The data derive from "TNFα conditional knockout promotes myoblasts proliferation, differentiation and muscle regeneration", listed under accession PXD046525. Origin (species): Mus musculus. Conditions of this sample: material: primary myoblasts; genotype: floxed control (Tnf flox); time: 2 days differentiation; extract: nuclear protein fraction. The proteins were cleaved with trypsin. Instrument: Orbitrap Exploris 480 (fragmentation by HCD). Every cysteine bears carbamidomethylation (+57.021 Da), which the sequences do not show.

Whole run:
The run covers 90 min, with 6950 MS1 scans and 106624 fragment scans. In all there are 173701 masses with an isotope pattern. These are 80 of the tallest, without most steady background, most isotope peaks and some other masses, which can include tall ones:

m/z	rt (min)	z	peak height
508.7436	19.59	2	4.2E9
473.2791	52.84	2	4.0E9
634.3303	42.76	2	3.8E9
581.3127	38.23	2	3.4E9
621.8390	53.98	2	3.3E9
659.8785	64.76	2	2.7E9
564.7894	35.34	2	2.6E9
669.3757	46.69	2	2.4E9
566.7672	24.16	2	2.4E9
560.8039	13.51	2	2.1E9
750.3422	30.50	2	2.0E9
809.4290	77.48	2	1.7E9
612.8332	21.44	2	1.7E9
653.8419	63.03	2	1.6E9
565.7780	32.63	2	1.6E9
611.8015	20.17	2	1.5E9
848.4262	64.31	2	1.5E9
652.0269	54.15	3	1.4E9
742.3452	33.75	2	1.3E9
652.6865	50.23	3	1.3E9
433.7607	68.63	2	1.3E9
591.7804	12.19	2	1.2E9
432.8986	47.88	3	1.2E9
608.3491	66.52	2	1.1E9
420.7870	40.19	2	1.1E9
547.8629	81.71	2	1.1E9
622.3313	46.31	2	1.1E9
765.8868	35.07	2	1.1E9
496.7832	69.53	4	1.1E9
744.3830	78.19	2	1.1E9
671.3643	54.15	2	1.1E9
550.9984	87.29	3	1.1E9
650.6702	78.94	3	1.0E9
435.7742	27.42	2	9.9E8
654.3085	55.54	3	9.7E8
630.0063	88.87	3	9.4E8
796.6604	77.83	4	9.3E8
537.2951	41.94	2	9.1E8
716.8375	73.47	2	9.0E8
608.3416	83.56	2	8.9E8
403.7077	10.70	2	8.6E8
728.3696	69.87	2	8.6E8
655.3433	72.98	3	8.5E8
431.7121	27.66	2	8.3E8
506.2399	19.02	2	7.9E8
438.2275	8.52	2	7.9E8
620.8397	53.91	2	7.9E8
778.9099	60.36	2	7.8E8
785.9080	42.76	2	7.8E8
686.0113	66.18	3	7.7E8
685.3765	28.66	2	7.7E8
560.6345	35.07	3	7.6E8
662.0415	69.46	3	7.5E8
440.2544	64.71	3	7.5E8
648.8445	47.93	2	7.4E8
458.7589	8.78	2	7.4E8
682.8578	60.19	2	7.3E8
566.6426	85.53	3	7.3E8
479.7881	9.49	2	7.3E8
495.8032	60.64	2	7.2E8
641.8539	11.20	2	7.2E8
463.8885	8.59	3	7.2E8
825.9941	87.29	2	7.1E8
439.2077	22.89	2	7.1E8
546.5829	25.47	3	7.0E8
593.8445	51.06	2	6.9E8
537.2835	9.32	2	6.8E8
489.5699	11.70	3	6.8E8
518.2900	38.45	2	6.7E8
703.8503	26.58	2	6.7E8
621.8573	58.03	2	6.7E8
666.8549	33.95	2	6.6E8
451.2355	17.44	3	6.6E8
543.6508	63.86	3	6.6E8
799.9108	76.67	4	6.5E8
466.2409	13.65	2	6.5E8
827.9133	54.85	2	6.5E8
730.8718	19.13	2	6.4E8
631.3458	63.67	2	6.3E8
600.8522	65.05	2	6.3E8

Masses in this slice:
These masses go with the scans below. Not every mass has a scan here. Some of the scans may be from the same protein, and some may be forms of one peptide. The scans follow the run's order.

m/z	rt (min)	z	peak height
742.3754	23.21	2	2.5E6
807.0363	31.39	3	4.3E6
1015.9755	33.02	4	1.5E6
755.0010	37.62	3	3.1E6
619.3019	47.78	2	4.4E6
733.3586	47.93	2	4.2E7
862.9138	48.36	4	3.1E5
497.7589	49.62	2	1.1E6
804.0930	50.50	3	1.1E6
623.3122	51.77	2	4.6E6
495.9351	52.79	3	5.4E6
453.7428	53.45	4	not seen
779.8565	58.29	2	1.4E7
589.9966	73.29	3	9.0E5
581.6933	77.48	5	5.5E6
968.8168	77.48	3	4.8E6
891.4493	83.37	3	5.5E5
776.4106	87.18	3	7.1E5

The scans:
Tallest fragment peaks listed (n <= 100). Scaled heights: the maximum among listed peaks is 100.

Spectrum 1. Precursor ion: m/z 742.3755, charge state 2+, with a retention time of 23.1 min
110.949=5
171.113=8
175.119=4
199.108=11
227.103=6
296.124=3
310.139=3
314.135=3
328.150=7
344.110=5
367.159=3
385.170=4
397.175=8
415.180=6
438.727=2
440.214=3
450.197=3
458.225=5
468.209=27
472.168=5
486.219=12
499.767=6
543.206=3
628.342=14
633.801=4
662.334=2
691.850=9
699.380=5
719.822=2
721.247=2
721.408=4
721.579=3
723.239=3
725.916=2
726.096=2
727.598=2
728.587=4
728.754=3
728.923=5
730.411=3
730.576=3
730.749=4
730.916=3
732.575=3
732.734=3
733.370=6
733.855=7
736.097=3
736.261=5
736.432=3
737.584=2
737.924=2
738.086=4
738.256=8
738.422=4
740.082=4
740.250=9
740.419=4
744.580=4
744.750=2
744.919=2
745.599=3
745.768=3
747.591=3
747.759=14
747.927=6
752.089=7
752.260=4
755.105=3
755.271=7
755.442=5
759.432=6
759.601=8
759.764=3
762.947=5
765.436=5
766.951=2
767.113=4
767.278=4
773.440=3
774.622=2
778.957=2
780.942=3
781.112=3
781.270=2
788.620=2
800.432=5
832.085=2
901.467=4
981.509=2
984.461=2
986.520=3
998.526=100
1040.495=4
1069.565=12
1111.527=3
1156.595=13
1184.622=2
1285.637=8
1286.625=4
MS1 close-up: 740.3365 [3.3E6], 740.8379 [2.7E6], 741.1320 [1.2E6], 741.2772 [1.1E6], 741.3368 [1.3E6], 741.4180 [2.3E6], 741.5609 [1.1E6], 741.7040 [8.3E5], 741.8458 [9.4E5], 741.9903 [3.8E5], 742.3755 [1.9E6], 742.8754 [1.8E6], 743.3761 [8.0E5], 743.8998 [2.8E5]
Peak assignments: y1 = 175.119, y5 = 628.342, y6 = 699.380, y7 = 800.432, y8 = 901.467, y9 = 998.526, y9^2 = 499.767, y10 = 1069.565, y11 = 1156.595, y12 = 1285.637, y13^2 = 691.850, b2 = 199.108, b3 = 328.150, b4 = 415.180, b5 = 486.219, y9-NH3 = 981.509, b3-H2O = 310.139, b4-H2O = 397.175, b5-H2O = 468.209, a2 = 171.113, a5 = 458.225, prec-H2O^2 = 733.370, prec-NH3^2 = 733.855, internal PE = 227.103, internal PES-H2O = 296.124, internal PES = 314.135, internal PESA = 385.170
Candidates, best first: {"TPESAPTTAPENLR": "99%"}
From: Fibronectin type III domain-containing protein 1 (Fndc1, A0A6I8MWX0)

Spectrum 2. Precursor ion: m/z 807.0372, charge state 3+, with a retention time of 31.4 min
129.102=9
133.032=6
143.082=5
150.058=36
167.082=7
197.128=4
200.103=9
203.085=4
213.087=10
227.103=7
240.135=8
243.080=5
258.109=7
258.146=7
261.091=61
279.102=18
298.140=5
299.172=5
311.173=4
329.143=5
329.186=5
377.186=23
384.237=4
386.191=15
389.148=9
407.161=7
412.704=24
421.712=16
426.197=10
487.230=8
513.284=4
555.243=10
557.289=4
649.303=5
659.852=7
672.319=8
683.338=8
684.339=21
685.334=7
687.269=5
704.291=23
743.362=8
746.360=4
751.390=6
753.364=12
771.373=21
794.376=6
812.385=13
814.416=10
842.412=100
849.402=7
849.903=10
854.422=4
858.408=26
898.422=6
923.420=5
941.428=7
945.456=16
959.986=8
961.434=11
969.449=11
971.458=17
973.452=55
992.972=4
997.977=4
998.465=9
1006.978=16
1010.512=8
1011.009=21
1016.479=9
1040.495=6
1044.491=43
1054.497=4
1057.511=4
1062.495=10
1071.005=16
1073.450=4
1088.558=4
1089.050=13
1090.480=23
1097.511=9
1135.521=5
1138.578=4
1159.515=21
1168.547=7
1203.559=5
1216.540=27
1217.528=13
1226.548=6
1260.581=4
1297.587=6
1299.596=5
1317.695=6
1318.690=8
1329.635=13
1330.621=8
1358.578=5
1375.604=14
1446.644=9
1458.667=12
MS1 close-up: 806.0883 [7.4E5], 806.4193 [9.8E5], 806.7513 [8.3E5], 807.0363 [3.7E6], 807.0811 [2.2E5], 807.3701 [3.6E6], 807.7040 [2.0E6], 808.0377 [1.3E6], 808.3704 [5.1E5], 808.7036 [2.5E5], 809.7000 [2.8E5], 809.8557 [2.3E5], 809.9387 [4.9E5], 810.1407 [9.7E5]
Peak assignments: y1 = 150.058, y2 = 279.102, y3 = 407.161, y6 = 704.291, y8 = 961.434, y9 = 1090.480, y10 = 1203.559, y11 = 1260.581, y12 = 1375.604, y13 = 1446.644, b3 = 384.237, b4 = 513.284, b6 = 684.339, b7 = 771.373, b7^2 = 386.191, b8 = 842.412, b8^2 = 421.712, b9 = 973.452, b9^2 = 487.230, b10 = 1044.491, b11 = 1159.515, b12 = 1216.540, b13 = 1329.635, b14 = 1458.667, b16^2 = 858.408, b18^2 = 971.458, b19^2 = 1006.978, b20^2 = 1071.005, b21^2 = 1135.521, y2-H2O = 261.091, y3-H2O = 389.148, y6-NH3 = 687.269, y9-NH3 = 1073.450, y12-NH3 = 1358.578, b7-H2O = 753.364, b7-H2O^2 = 377.186, b8-H2O^2 = 412.704, b16-H2O^2 = 849.402, b16-NH3^2 = 849.903, b17-NH3^2 = 898.422, b19-H2O^2 = 997.977, b19-NH3^2 = 998.465, b20-NH3^2 = 1062.495, a8 = 814.416, a9 = 945.456, internal AQ = 200.103, internal AM = 203.085, internal EP = 227.103, internal EK-H2O = 240.135, internal QE = 258.109, internal EK = 258.146, internal PEA = 298.140, internal PEAQ = 426.197, internal PEAQE = 555.243
Candidates, best first: {"RLNEGNSAMAN[Deamidated]GIEKEPEAQEM": "99%"}
From: Septin-9 (Septin9, Q80UG5)

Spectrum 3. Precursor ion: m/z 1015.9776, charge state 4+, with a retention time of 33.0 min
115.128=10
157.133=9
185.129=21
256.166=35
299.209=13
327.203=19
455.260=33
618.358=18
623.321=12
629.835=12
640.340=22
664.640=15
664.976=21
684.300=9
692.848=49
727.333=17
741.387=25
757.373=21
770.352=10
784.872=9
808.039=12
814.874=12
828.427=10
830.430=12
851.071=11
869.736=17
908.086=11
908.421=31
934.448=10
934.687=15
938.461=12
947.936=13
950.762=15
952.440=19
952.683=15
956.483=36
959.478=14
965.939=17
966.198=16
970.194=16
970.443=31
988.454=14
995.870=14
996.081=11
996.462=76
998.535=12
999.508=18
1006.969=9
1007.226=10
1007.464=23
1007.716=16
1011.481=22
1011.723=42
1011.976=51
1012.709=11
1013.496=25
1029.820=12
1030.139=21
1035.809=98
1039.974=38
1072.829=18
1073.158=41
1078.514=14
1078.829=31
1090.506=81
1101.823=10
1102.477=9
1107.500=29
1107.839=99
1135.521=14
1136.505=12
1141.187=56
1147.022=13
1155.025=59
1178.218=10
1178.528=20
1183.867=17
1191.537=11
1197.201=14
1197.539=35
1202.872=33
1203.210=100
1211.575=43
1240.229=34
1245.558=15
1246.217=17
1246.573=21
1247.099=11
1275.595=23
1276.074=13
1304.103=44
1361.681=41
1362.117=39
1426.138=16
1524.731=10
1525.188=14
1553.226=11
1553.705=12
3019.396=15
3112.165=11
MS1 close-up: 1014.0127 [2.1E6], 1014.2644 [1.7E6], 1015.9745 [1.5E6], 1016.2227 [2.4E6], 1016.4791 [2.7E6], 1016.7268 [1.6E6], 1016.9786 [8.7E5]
Peak assignments: y6 = 618.358, y8 = 830.430, y9 = 959.478, y13^2 = 692.848, y14^2 = 757.373, y15^2 = 814.874, y17^2 = 947.936, y18^2 = 996.462, y18^3 = 664.640, y19^2 = 1039.974, y20^2 = 1090.506, y20^3 = 727.333, y21^2 = 1155.025, y21^3 = 770.352, y22^2 = 1211.575, y22^3 = 808.039, y23^2 = 1247.099, y24^2 = 1275.595, y25^2 = 1304.103, y25^3 = 869.736, y26^3 = 908.086, y27^3 = 950.762, y30^2 = 1553.226, y30^3 = 1035.809, y32^3 = 1107.500, y33^3 = 1141.187, y34^3 = 1183.867, y35^3 = 1202.872, y36^3 = 1245.558, b2 = 185.129, b3 = 256.166, b4 = 327.203, b5 = 455.260, b7 = 640.340, b8 = 741.387, b9 = 828.427, b10 = 956.483, b11 = 1013.496, b7-NH3 = 623.321, b10-H2O = 938.461, a2 = 157.133, a4 = 299.209, prec-H2O^4 = 1011.481, prec-NH3^4 = 1011.723, y18^3 isotope = 664.976, y26^3 isotope = 908.421, prec-NH3^4 isotope = 1011.976, y32^3 isotope = 1107.839, y35^3 isotope = 1203.210
Candidates, best first: {"LAAAQGQTSQGPTQDGGALETSPHEDEPRGDEPDVASVSR": "99%"}
From: Elongation factor-like GTPase 1 (Efl1, Q8C0D5)

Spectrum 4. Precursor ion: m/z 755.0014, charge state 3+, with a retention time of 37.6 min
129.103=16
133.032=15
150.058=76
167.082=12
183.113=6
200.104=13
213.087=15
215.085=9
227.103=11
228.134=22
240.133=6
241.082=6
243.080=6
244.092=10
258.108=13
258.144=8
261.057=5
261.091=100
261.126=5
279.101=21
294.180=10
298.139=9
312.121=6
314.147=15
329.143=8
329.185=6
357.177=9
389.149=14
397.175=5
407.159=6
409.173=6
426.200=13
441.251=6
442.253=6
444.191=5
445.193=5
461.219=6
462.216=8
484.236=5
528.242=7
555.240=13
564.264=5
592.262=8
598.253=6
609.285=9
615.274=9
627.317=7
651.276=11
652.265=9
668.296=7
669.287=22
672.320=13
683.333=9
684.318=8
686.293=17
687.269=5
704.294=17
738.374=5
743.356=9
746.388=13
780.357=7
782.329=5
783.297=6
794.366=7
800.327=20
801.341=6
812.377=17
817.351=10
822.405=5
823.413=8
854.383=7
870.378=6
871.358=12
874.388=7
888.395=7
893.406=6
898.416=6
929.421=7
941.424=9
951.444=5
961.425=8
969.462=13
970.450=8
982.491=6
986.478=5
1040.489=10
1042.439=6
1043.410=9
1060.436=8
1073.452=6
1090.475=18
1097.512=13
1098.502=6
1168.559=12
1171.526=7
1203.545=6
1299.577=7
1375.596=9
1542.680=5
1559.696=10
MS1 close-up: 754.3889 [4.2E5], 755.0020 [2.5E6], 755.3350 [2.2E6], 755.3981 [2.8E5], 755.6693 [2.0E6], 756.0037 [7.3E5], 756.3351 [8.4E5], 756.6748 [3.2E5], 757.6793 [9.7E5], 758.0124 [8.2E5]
Against scan 2, the neutral mass is about 156.11 Da lighter. Recurring here: scan 2's y1, y2, y3, y6, y8, y9, y10 and y12. Shifted by that mass: scan 2's b3 to 228.134 (b2 here), b4 to 357.177 (b3 here), b6 to 528.242 (b5 here), b7 to 615.274 (b6 here), b9 to 817.351 (b8 here).
Peak assignments: y1 = 150.058, y2 = 279.101, y3 = 407.159, y6 = 704.294, y8 = 961.425, y9 = 1090.475, y10 = 1203.545, y12 = 1375.596, b2 = 228.134, b3 = 357.177, b5 = 528.242, b6 = 615.274, b8 = 817.351, b9 = 888.395, b11 = 1060.436, b15 = 1559.696, b15^2 = 780.357, b17^2 = 893.406, y2-H2O = 261.091, y3-H2O = 389.149, y6-NH3 = 687.269, y9-NH3 = 1073.452, b4-NH3 = 397.175, b6-NH3 = 598.253, b7-H2O = 668.296, b7-NH3 = 669.287, b8-NH3 = 800.327, b9-H2O = 870.378, b9-NH3 = 871.358, b11-H2O = 1042.439, b11-NH3 = 1043.410, b15-NH3 = 1542.680, a3 = 329.185, internal AQ = 200.104, internal EP = 227.103, internal EK-H2O = 240.133, internal NE = 244.092, internal QE = 258.108, internal EK = 258.144, internal PEA = 298.139, internal EAQ = 329.143, internal PEAQ = 426.200, internal PEAQE = 555.240
Candidates, best first: {"LNEGNSAMAN[Deamidated]GIEKEPEAQEM": "90%"}
From: Septin-9 (Septin9, Q80UG5)

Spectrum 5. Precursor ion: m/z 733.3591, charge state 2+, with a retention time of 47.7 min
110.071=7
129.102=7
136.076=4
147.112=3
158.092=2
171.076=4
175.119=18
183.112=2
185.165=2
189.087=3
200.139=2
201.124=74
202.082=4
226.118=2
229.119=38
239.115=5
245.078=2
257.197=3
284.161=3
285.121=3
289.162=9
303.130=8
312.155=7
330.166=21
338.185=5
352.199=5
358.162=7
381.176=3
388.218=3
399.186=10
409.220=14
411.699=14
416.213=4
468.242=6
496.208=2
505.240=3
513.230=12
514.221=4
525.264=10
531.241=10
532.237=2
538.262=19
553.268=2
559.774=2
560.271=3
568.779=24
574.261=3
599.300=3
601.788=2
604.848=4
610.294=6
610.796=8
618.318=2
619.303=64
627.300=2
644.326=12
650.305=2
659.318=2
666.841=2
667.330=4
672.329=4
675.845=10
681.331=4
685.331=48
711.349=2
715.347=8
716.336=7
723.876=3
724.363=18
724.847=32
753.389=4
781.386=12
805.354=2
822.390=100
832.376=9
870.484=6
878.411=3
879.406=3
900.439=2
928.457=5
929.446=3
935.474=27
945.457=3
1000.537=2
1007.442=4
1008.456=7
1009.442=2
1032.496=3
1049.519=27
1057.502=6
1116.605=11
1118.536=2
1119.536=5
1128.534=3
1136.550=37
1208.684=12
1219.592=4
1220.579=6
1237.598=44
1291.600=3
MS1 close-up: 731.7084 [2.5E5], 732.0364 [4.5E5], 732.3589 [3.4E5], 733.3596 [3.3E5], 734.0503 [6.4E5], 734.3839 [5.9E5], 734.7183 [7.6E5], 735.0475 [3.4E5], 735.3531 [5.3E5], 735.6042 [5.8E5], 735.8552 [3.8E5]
Peak assignments: y1 = 175.119, y2 = 338.185, y3 = 409.220, y4 = 538.262, y5 = 685.331, y6 = 822.390, y6^2 = 411.699, y7 = 935.474, y7^2 = 468.242, y8 = 1049.519, y8^2 = 525.264, y9 = 1136.550, y9^2 = 568.779, y10 = 1237.598, y10^2 = 619.303, y11^2 = 675.845, b2 = 229.119, b3 = 330.166, b5 = 531.241, b6 = 644.326, b7 = 781.386, b8 = 928.457, b9 = 1057.502, b10 = 1128.534, b11 = 1291.600, y1-NH3 = 158.092, y8-NH3 = 1032.496, y9-H2O = 1118.536, y9-H2O^2 = 559.774, y9-NH3^2 = 560.271, y10-H2O = 1219.592, y10-NH3 = 1220.579, y10-H2O^2 = 610.294, y10-NH3^2 = 610.796, y11-H2O^2 = 666.841, b3-H2O = 312.155, b4-H2O = 399.186, b5-H2O = 513.230, b6-NH3 = 627.300, a2 = 201.124, a7 = 753.389, prec-NH3^2 = 724.847, internal TS-H2O = 171.076, internal TS = 189.087, internal SN = 202.082, internal TSN-H2O = 285.121, internal TSN = 303.130, internal ITSN = 416.213, imm(H) = 110.071, imm(Y) = 136.076
Candidates, best first: {"DITSNIHFEAYR": "99%"}
From: Septin-9 (Septin9, Q80UG5)

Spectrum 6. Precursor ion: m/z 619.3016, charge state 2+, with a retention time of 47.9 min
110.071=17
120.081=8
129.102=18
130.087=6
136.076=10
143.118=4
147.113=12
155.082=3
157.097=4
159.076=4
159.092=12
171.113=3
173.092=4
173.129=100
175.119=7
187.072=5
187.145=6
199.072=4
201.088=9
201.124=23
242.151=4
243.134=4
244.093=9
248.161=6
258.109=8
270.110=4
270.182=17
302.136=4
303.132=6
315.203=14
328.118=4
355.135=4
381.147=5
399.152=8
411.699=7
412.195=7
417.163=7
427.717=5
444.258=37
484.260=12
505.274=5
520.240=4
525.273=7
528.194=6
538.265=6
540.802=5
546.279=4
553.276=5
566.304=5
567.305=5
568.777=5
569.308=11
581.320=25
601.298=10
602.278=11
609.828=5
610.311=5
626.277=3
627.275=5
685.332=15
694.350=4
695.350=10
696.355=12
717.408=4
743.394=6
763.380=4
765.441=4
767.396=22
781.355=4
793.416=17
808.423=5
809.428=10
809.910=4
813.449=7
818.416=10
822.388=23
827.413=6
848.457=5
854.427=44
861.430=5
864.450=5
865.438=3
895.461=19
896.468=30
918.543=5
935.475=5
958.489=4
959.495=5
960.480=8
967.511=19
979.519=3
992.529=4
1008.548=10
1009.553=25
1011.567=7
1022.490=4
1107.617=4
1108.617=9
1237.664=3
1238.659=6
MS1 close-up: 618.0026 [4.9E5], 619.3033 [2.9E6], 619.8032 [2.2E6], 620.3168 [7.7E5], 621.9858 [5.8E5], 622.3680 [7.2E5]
Relative to scan 5, the neutral mass is about 228.12 Da lighter. Recurring here: scan 5's y1, y4, y5, y6, y6^2, y7 and y9^2. Moved by the same mass: that scan's b5 to 303.132 (b3 here), b7 to 553.276 (b5 here).
Peak assignments: y1 = 175.119, y4 = 538.265, y5 = 685.332, y6 = 822.388, y6^2 = 411.699, y7 = 935.475, y9^2 = 568.777, b3 = 303.132, b5 = 553.276, imm(H) = 110.071, imm(F) = 120.081, imm(Y) = 136.076
Candidates, best first: {"TSNIHFEAYR": "80%"}
From: Septin-9 (Septin9, Q80UG5), if the peptide is right

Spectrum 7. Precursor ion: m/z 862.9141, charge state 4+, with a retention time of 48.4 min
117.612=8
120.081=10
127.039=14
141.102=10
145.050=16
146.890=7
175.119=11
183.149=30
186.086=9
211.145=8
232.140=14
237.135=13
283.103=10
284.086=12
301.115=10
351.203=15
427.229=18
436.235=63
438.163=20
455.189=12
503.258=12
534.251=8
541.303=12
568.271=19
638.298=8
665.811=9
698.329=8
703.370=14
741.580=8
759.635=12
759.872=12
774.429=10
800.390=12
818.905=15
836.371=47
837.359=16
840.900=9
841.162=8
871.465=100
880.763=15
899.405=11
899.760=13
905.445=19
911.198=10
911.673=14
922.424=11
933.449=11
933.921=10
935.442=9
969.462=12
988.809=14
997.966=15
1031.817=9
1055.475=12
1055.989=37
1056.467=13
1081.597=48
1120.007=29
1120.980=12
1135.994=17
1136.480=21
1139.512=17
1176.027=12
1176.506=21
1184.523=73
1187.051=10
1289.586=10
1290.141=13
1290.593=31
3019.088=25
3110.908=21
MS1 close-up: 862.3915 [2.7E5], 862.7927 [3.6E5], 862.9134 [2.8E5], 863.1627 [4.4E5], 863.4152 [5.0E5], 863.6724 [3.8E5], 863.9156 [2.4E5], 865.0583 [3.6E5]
Peak assignments: y1 = 175.119, y4 = 503.258, y6 = 703.370, y8 = 871.465, y8^2 = 436.235, y10 = 1081.597, y10^2 = 541.303, b16^2 = 818.905, b19^2 = 933.449, b20^2 = 997.966, b21^2 = 1055.475, b22^2 = 1120.007, b23^2 = 1184.523, b25^2 = 1289.586, y8-H2O^2 = 427.229, b4-H2O = 351.203, a2 = 141.102
Candidates, best first: {"APSLPASHTRPGSDVYGDGEDEEPLPATVVNDR": "90%"}
From: Fibronectin type III domain-containing protein 1 (Fndc1, A0A6I8MWX0)

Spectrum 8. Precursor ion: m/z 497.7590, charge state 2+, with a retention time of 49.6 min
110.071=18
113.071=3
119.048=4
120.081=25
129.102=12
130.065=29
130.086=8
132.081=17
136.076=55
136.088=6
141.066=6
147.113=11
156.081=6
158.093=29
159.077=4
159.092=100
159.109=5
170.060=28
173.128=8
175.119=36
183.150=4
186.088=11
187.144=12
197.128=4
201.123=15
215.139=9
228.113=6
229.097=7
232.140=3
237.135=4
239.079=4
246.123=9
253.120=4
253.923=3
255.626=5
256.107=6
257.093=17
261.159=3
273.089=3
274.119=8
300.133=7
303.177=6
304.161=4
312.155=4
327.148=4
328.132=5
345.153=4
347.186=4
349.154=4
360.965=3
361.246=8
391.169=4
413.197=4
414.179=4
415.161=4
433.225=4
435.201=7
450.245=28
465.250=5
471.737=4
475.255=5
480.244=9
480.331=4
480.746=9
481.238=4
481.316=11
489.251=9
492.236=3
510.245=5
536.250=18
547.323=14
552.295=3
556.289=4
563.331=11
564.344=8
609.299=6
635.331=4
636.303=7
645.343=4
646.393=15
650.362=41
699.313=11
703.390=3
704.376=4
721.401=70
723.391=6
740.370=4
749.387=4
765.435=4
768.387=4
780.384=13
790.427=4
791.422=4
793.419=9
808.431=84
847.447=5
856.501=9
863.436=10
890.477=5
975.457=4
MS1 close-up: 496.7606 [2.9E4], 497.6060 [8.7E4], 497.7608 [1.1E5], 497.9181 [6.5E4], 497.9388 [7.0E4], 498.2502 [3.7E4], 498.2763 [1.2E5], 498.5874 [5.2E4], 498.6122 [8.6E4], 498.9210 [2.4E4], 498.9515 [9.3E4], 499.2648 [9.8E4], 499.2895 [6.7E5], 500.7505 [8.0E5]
Peak assignments: y1 = 175.119, y2 = 303.177, y3 = 450.245, y4 = 563.331, y5 = 650.362, y6 = 721.401, y7 = 808.431, b2 = 274.119, b3 = 345.153, y1-NH3 = 158.093, y6-H2O = 703.390, y6-NH3 = 704.376, y7-H2O = 790.427, b2-H2O = 256.107, b3-H2O = 327.148, b4-H2O = 414.179, a2 = 246.123, internal SA-H2O = 141.066, internal SA = 159.077, internal SI-CO = 173.128, internal SI = 201.123, internal IF = 261.159, imm(F) = 120.081, imm(W) = 159.092
Candidates, best first: {"WSASIFQR": "99%"}
From: Fibronectin type III domain-containing protein 1 (Fndc1, A0A6I8MWX0)
Likely interfering peptide: DIVHSGLAYTMER [z=3] - y2 = 304.161, y3 = 435.201, y4 = 536.250, b6 = 609.299, y5 = 699.313, b8 = 793.419

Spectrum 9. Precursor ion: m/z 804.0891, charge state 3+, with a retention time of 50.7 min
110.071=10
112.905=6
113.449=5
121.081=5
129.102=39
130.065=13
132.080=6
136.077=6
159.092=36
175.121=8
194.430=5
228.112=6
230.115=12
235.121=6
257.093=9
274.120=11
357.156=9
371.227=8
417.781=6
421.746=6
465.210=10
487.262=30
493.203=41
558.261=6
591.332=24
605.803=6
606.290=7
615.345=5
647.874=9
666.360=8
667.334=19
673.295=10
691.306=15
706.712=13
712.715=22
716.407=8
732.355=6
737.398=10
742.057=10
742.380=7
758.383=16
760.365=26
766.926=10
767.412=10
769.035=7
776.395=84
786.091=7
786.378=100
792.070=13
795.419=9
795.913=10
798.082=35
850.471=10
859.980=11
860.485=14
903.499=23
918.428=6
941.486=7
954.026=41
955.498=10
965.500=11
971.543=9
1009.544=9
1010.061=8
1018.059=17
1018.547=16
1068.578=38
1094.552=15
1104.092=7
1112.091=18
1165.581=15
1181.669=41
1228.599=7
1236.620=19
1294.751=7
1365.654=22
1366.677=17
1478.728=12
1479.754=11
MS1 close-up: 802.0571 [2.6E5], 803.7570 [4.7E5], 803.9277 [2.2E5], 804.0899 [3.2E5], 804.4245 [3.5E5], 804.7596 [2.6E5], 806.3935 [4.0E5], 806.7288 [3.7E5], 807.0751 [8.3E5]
Peak assignments: y1 = 175.121, y4 = 487.262, y7^2 = 421.746, y8 = 971.543, y10 = 1181.669, y10^2 = 591.332, y11 = 1294.751, y11^2 = 647.874, y12^2 = 716.407, y13^2 = 766.926, y15^2 = 859.980, y16^2 = 903.499, y17^2 = 954.026, y18^2 = 1018.059, y19^2 = 1068.578, y20^2 = 1112.091, b2 = 274.120, b6 = 691.306, b10^2 = 558.261, b11 = 1228.599, y18-NH3^2 = 1009.544, b3-H2O = 357.156, b6-H2O = 673.295, b11-H2O^2 = 605.803, b11-NH3^2 = 606.290, prec-NH3^3 = 798.082, imm(H) = 110.071, imm(W) = 159.092, y15^2 isotope = 860.485
Candidates, best first: {"WSTQTSSVTHLPIENLKPNTR picked at isotope +1": "99%"}
From: Fibronectin type III domain-containing protein 1 (Fndc1, A0A6I8MWX0)

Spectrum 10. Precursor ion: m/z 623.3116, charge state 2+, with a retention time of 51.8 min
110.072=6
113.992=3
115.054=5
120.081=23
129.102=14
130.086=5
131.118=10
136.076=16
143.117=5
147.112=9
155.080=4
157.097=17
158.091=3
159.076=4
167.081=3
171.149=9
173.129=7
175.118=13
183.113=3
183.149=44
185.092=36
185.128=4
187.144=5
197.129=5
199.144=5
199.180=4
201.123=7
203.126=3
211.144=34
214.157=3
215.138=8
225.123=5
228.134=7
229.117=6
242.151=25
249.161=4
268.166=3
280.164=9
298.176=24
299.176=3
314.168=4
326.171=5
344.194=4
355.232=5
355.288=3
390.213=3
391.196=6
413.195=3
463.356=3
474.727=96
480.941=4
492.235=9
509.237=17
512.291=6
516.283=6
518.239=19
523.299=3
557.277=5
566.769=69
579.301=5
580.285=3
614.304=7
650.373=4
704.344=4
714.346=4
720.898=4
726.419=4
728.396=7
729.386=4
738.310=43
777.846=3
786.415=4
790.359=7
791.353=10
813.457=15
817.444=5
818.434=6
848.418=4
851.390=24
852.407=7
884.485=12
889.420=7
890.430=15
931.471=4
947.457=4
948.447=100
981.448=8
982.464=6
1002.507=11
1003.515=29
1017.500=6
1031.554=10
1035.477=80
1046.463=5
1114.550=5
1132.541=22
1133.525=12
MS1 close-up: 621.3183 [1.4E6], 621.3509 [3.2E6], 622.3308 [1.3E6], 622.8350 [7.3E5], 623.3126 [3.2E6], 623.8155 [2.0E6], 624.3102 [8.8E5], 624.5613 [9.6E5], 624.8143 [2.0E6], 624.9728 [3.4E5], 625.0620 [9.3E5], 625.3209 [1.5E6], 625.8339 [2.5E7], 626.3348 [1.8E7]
Peak assignments: y1 = 175.118, y3 = 391.196, y4 = 492.235, y6 = 738.310, y7 = 851.390, y8 = 948.447, y8^2 = 474.727, y9 = 1035.477, y9^2 = 518.239, y10 = 1132.541, y10^2 = 566.769, b2 = 211.144, b3 = 298.176, y1-NH3 = 158.091, y9-H2O^2 = 509.237, b3-H2O = 280.164, a2 = 183.149, prec-H2O^2 = 614.304, internal PS-CO = 157.097, internal PS-H2O = 167.081, internal PS = 185.092, internal LD-CO = 201.123, internal LD = 229.117, internal PLD = 326.171
Candidates, best first: {"LPSPLDMTSER": "99%"}
From: Elongation factor-like GTPase 1 (Efl1, Q8C0D5)

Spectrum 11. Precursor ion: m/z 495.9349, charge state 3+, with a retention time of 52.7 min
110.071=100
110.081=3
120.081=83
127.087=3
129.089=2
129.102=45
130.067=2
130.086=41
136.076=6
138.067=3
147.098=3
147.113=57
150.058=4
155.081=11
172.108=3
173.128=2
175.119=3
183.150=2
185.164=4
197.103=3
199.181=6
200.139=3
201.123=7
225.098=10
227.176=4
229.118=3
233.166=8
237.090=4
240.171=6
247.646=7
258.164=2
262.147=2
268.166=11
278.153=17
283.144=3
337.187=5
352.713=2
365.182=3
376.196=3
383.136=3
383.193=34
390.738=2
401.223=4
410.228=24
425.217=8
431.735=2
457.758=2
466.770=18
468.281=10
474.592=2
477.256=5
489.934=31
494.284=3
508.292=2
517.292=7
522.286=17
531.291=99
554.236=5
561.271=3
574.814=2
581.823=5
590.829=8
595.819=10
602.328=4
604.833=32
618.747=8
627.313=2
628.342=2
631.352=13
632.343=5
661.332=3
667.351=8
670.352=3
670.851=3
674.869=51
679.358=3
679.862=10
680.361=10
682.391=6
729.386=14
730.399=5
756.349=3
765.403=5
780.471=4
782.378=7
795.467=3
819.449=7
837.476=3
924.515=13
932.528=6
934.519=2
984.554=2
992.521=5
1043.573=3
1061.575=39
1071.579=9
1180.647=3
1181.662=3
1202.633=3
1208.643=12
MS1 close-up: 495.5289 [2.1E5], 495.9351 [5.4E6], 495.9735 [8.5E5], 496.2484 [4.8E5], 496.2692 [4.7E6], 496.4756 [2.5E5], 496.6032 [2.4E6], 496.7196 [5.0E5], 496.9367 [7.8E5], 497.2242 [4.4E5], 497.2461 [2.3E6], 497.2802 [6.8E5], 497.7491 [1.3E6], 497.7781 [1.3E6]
Peak assignments: y1 = 147.113, y2 = 278.153, y3 = 425.217, y5 = 667.351, y6 = 782.378, y8 = 992.521, y9^2 = 574.814, y10^2 = 631.352, y11^2 = 674.869, b2 = 225.098, b4 = 494.284, b4^2 = 247.646, b6^2 = 352.713, b7 = 819.449, b7^2 = 410.228, b8 = 932.528, b8^2 = 466.770, b9 = 1061.575, b9^2 = 531.291, b10 = 1208.643, b11^2 = 670.352, y1-H2O = 129.102, y1-NH3 = 130.086, b4-NH3 = 477.256, b7-H2O^2 = 401.223, b9-H2O = 1043.573, b9-H2O^2 = 522.286, b10-H2O^2 = 595.819, a2 = 197.103, a10 = 1180.647, prec-H2O^3 = 489.934, internal SL-CO = 173.128, internal SL = 201.123, internal LD = 229.118, imm(H) = 110.071, imm(F) = 120.081, b11^2 isotope = 670.851
Candidates, best first: {"HSLRPLDIEFMK": "80%", "HSLRPLDLEFMK": "15%"}
The sequence fits with Ile and with Leu.
From: Septin-9 (Septin9, Q80UG5) (or a close relative)

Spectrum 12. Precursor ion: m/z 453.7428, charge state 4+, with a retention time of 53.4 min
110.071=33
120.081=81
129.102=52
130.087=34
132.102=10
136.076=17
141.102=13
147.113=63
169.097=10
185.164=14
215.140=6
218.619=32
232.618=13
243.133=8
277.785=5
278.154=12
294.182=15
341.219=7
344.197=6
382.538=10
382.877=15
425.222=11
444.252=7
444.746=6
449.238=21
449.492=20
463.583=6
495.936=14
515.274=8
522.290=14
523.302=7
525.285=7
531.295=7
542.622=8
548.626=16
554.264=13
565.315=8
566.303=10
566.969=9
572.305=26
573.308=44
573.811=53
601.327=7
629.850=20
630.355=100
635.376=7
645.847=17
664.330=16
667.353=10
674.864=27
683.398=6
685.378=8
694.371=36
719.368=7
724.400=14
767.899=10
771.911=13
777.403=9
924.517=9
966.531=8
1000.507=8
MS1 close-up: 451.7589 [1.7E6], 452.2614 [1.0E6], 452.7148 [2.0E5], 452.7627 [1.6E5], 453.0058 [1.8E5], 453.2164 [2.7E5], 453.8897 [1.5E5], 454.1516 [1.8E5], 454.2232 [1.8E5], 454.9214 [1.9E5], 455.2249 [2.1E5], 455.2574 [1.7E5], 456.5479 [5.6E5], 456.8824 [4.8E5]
Peak assignments: y1 = 147.113, y2 = 278.154, y3 = 425.222, y4 = 554.264, y5 = 667.353, y11^2 = 674.864, y12^3 = 495.936, y13^2 = 771.911, y14^3 = 548.626, y15^3 = 572.305, b2 = 169.097, b5^2 = 232.618, b10^3 = 344.197, b11^2 = 573.308, b11^3 = 382.538, b12^2 = 629.850, b13^2 = 694.371, b14^2 = 767.899, y1-H2O = 129.102, y1-NH3 = 130.087, y9-NH3^2 = 566.303, a2 = 141.102, prec-H2O^4 = 449.238, prec-NH3^4 = 449.492, internal IE-CO = 215.140, internal IE = 243.133, imm(H) = 110.071, imm(F) = 120.081, b11^2 isotope = 573.811
Candidates, best first: {"PATGHSLRPLDIEFMK": "99%"}
From: Septin-9 (Septin9, Q80UG5)

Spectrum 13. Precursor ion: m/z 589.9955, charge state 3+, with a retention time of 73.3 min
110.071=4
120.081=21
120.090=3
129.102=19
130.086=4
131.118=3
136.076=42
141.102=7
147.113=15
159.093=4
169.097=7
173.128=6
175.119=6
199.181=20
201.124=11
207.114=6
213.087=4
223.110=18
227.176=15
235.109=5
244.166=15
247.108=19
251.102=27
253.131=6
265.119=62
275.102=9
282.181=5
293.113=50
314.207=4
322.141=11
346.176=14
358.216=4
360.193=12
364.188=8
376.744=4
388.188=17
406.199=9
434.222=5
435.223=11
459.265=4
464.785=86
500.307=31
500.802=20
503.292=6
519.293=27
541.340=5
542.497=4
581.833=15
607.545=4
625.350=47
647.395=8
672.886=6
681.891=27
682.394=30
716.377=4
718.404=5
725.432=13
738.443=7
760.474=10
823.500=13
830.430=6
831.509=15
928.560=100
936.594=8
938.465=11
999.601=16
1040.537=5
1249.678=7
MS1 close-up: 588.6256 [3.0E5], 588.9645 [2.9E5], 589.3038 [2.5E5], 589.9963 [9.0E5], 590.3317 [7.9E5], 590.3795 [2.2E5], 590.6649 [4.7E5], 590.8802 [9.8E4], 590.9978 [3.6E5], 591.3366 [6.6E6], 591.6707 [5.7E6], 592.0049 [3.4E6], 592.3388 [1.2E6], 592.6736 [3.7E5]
Peak assignments: y1 = 147.113, y5 = 519.293, y6 = 647.395, y7 = 760.474, y8 = 831.509, y9 = 928.560, y9^2 = 464.785, y10 = 999.601, y10^2 = 500.307, y11^2 = 581.833, y13^2 = 681.891, y14^2 = 738.443, b2 = 293.113, b3 = 406.199, b11 = 1249.678, b11^2 = 625.350, y1-H2O = 129.102, y1-NH3 = 130.086, y2-NH3 = 201.124, y13-H2O^2 = 672.886, b2-H2O = 275.102, b3-H2O = 388.188, a2 = 265.119, internal AP-CO = 141.102, internal AP = 169.097, internal IL-CO = 199.181, internal YA-CO = 207.114, internal SY-CO = 223.110, internal IL = 227.176, internal YA = 235.109, internal SY = 251.102, internal PAL = 282.181, internal ILS = 314.207, internal SYA = 322.141, internal LSY-H2O = 346.176, internal LSY = 364.188, internal LSYA = 435.223, imm(F) = 120.081, imm(Y) = 136.076, y13^2 isotope = 682.394
Candidates, best first: {"EYILSYAPALKPFGAK": "99%"}
From: Fibronectin type III domain-containing protein 1 (Fndc1, A0A6I8MWX0)

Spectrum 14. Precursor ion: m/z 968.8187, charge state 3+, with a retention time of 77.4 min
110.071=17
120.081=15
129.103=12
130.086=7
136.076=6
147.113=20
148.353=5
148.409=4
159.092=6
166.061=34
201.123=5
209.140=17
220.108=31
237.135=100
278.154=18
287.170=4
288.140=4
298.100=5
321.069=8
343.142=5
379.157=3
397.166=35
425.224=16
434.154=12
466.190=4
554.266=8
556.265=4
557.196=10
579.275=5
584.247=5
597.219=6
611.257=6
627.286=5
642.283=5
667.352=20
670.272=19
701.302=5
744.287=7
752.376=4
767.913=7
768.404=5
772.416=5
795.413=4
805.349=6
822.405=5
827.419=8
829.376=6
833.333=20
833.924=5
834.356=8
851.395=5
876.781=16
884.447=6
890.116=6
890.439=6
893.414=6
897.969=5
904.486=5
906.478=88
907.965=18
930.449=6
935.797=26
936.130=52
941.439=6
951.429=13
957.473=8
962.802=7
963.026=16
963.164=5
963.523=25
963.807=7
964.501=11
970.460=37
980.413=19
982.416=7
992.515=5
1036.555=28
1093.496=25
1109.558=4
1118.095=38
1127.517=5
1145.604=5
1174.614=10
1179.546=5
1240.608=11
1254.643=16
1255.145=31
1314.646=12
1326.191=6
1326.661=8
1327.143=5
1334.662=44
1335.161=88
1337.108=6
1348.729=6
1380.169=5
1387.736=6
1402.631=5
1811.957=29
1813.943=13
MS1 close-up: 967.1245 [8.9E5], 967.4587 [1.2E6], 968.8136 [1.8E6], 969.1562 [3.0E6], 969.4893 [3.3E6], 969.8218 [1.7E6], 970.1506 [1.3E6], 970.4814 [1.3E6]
Against scan 12, this peptide measures about 1092.49 Da heavier. The peaks in common include that scan's y1, y2, y3, y4 and y5. Shifted by that mass, divided by the ion's charge: scan 12's b13^2 to 1240.608 (b21^2 here).
Peak assignments: y1 = 147.113, y2 = 278.154, y3 = 425.224, y4 = 554.266, y5 = 667.352, y8 = 992.515, y11 = 1348.729, y16 = 1811.957, y16^2 = 906.478, y17^2 = 963.026, y18^2 = 1036.555, y19^2 = 1118.095, y20^2 = 1174.614, y21^2 = 1254.643, y22^2 = 1334.662, y23^3 = 935.797, b2 = 237.135, b3 = 397.166, b4 = 557.196, b5 = 670.272, b6 = 833.333, b7 = 980.413, b8 = 1093.496, b21^2 = 1240.608, y1-H2O = 129.103, y1-NH3 = 130.086, y16-NH3^2 = 897.969, y19-NH3^2 = 1109.558, b3-H2O = 379.157, a2 = 209.140, a5 = 642.283, a6 = 805.349, prec-H2O^3 = 962.802, internal SL = 201.123, internal HC = 298.100, internal CC = 321.069, internal CCL = 434.154, internal CCLY = 597.219, imm(H) = 110.071, imm(F) = 120.081, imm(Y) = 136.076, y23^3 isotope = 936.130, y17^2 isotope = 963.523, y21^2 isotope = 1255.145, y22^2 isotope = 1335.161
Candidates, best first: {"VHCCLYFIPATGHSLRPLDIEFMK": "99%"}
From: Septin-9 (Septin9, Q80UG5)

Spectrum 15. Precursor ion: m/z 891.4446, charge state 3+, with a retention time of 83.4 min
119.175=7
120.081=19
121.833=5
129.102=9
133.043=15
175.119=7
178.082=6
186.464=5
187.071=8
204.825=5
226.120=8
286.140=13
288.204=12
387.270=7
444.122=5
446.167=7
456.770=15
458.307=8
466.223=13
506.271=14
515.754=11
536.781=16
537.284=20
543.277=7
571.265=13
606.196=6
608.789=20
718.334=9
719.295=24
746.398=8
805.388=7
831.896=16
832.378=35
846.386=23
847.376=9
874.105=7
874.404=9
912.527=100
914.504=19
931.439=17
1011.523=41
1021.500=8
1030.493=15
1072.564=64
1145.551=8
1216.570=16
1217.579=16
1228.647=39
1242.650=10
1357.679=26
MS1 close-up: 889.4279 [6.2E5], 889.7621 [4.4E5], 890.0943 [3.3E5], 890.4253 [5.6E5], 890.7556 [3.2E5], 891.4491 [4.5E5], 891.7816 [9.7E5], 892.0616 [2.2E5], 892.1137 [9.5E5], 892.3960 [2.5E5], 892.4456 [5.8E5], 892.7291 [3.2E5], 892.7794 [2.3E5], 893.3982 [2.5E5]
Peak assignments: y1 = 175.119, y2 = 288.204, y3 = 387.270, y4 = 458.307, y8 = 912.527, y8^2 = 456.770, y9 = 1072.564, y9^2 = 536.781, y11 = 1228.647, y12 = 1357.679, b4 = 446.167, b5 = 606.196, b6 = 719.295, b7 = 832.378, b8 = 931.439, b9 = 1030.493, b10 = 1145.551, b11 = 1216.570, internal DA = 187.071, internal PQ = 226.120, internal VDA = 286.140, imm(C(cam)) = 133.043, y9^2 isotope = 537.284, b11 isotope = 1217.579
Candidates, best first: {"ICDGCIIVVDAVEGVCPQTQAVLR": "99%"}
From: Elongation factor-like GTPase 1 (Efl1, Q8C0D5)

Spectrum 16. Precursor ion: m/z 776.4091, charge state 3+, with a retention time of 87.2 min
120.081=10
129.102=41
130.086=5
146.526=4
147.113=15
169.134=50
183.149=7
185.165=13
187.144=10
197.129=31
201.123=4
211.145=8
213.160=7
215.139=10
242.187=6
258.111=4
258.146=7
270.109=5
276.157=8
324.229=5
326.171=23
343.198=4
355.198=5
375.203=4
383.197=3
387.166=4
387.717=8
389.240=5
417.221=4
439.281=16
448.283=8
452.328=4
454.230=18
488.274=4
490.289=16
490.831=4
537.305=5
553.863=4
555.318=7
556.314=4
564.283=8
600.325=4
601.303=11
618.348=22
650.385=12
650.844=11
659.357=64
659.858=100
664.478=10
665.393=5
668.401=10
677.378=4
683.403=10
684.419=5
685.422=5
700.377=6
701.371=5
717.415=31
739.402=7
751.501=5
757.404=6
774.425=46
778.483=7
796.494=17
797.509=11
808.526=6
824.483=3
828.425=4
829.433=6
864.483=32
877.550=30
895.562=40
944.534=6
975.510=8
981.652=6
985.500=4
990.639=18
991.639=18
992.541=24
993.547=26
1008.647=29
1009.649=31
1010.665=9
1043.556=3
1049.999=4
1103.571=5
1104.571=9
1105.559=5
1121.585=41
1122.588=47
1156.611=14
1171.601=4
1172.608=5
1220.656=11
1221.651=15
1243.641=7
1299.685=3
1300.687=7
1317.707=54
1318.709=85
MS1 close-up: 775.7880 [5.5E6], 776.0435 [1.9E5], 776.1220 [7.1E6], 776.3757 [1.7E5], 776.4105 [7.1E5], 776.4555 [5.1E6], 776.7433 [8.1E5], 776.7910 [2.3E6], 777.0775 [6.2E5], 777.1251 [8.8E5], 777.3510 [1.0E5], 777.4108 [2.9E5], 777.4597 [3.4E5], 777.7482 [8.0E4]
Peak assignments: y4 = 417.221, y5 = 564.283, y6 = 677.378, y7 = 774.425, y7^2 = 387.717, y9 = 944.534, y11 = 1156.611, y12 = 1243.641, b2 = 215.139, b8 = 757.404, b10 = 985.500, b12 = 1171.601, y22-H2O^2 = 1104.571, b2-H2O = 197.129, b8-H2O = 739.402, a2 = 187.144, imm(F) = 120.081, b12 isotope = 1172.608
Candidates, best first: {"TIVDLGGTPMVSPDGLPLFGQGR": "90%"}
From: Fibronectin type III domain-containing protein 1 (Fndc1, A0A6I8MWX0)
Likely interfering peptide: VLKPLLSGSIPVEQFVQTLEK [z=3] - y1 = 147.113, b2 = 213.160, y2 = 276.157, y3 = 389.240, y4 = 490.289, y5 = 618.348, b6 = 664.478, y6 = 717.415, b8 = 808.526, y7 = 864.483, b9 = 895.562, y8 = 992.541, b10 = 1008.647, y9 = 1121.585, y10 = 1220.656, y11 = 1317.707

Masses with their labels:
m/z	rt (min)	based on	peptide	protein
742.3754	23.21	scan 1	TPESAPTTAPENLR	Fndc1
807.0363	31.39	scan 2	RLNEGNSAMAN[Deamidated]GIEKEPEAQEM	Septin9
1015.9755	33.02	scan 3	LAAAQGQTSQGPTQDGGALETSPHEDEPRGDEPDVASVSR	Efl1
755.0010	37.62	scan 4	LNEGNSAMAN[Deamidated]GIEKEPEAQEM	Septin9
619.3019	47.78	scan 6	TSNIHFEAYR (uncertain)	Septin9, if the peptide is right
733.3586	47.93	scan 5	DITSNIHFEAYR	Septin9
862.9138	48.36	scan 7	APSLPASHTRPGSDVYGDGEDEEPLPATVVNDR	Fndc1
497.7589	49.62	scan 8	WSASIFQR	Fndc1
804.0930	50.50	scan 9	WSTQTSSVTHLPIENLKPNTR picked at isotope +1	Fndc1
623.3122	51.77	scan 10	LPSPLDMTSER	Efl1
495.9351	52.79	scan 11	HSLRPLDIEFMK (I or L uncertain)	Septin9 (or a close relative)
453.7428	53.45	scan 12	PATGHSLRPLDIEFMK	Septin9
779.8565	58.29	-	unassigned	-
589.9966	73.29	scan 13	EYILSYAPALKPFGAK	Fndc1
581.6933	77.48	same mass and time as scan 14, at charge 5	VHCCLYFIPATGHSLRPLDIEFMK	Septin9
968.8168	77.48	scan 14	VHCCLYFIPATGHSLRPLDIEFMK	Septin9
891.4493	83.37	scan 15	ICDGCIIVVDAVEGVCPQTQAVLR	Efl1
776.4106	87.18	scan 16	TIVDLGGTPMVSPDGLPLFGQGR	Fndc1

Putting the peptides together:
- Scans 1, 7, 8, 9, 13 and 16: 6 peptides of Fibronectin type III domain-containing protein 1 (Fndc1, A0A6I8MWX0). These scans cover residues 343-364, 391-406, 833-865, 1327-1349 and 1644-1664 of its 1833 residues.
- Scans 2, 4, 5, 11, 12 and 14: 6 peptides of Septin-9 (Septin9, Q80UG5). These scans cover residues 406-429, 548-559 and 562-583 of its 583 residues. 1 of the peptides could also come from a close relative. Scan 6 may belong here too.
- Scans 3, 10 and 15: 3 peptides of Elongation factor-like GTPase 1 (Efl1, Q8C0D5). These scans cover residues 109-132, 363-373 and 453-492 of its 1127 residues.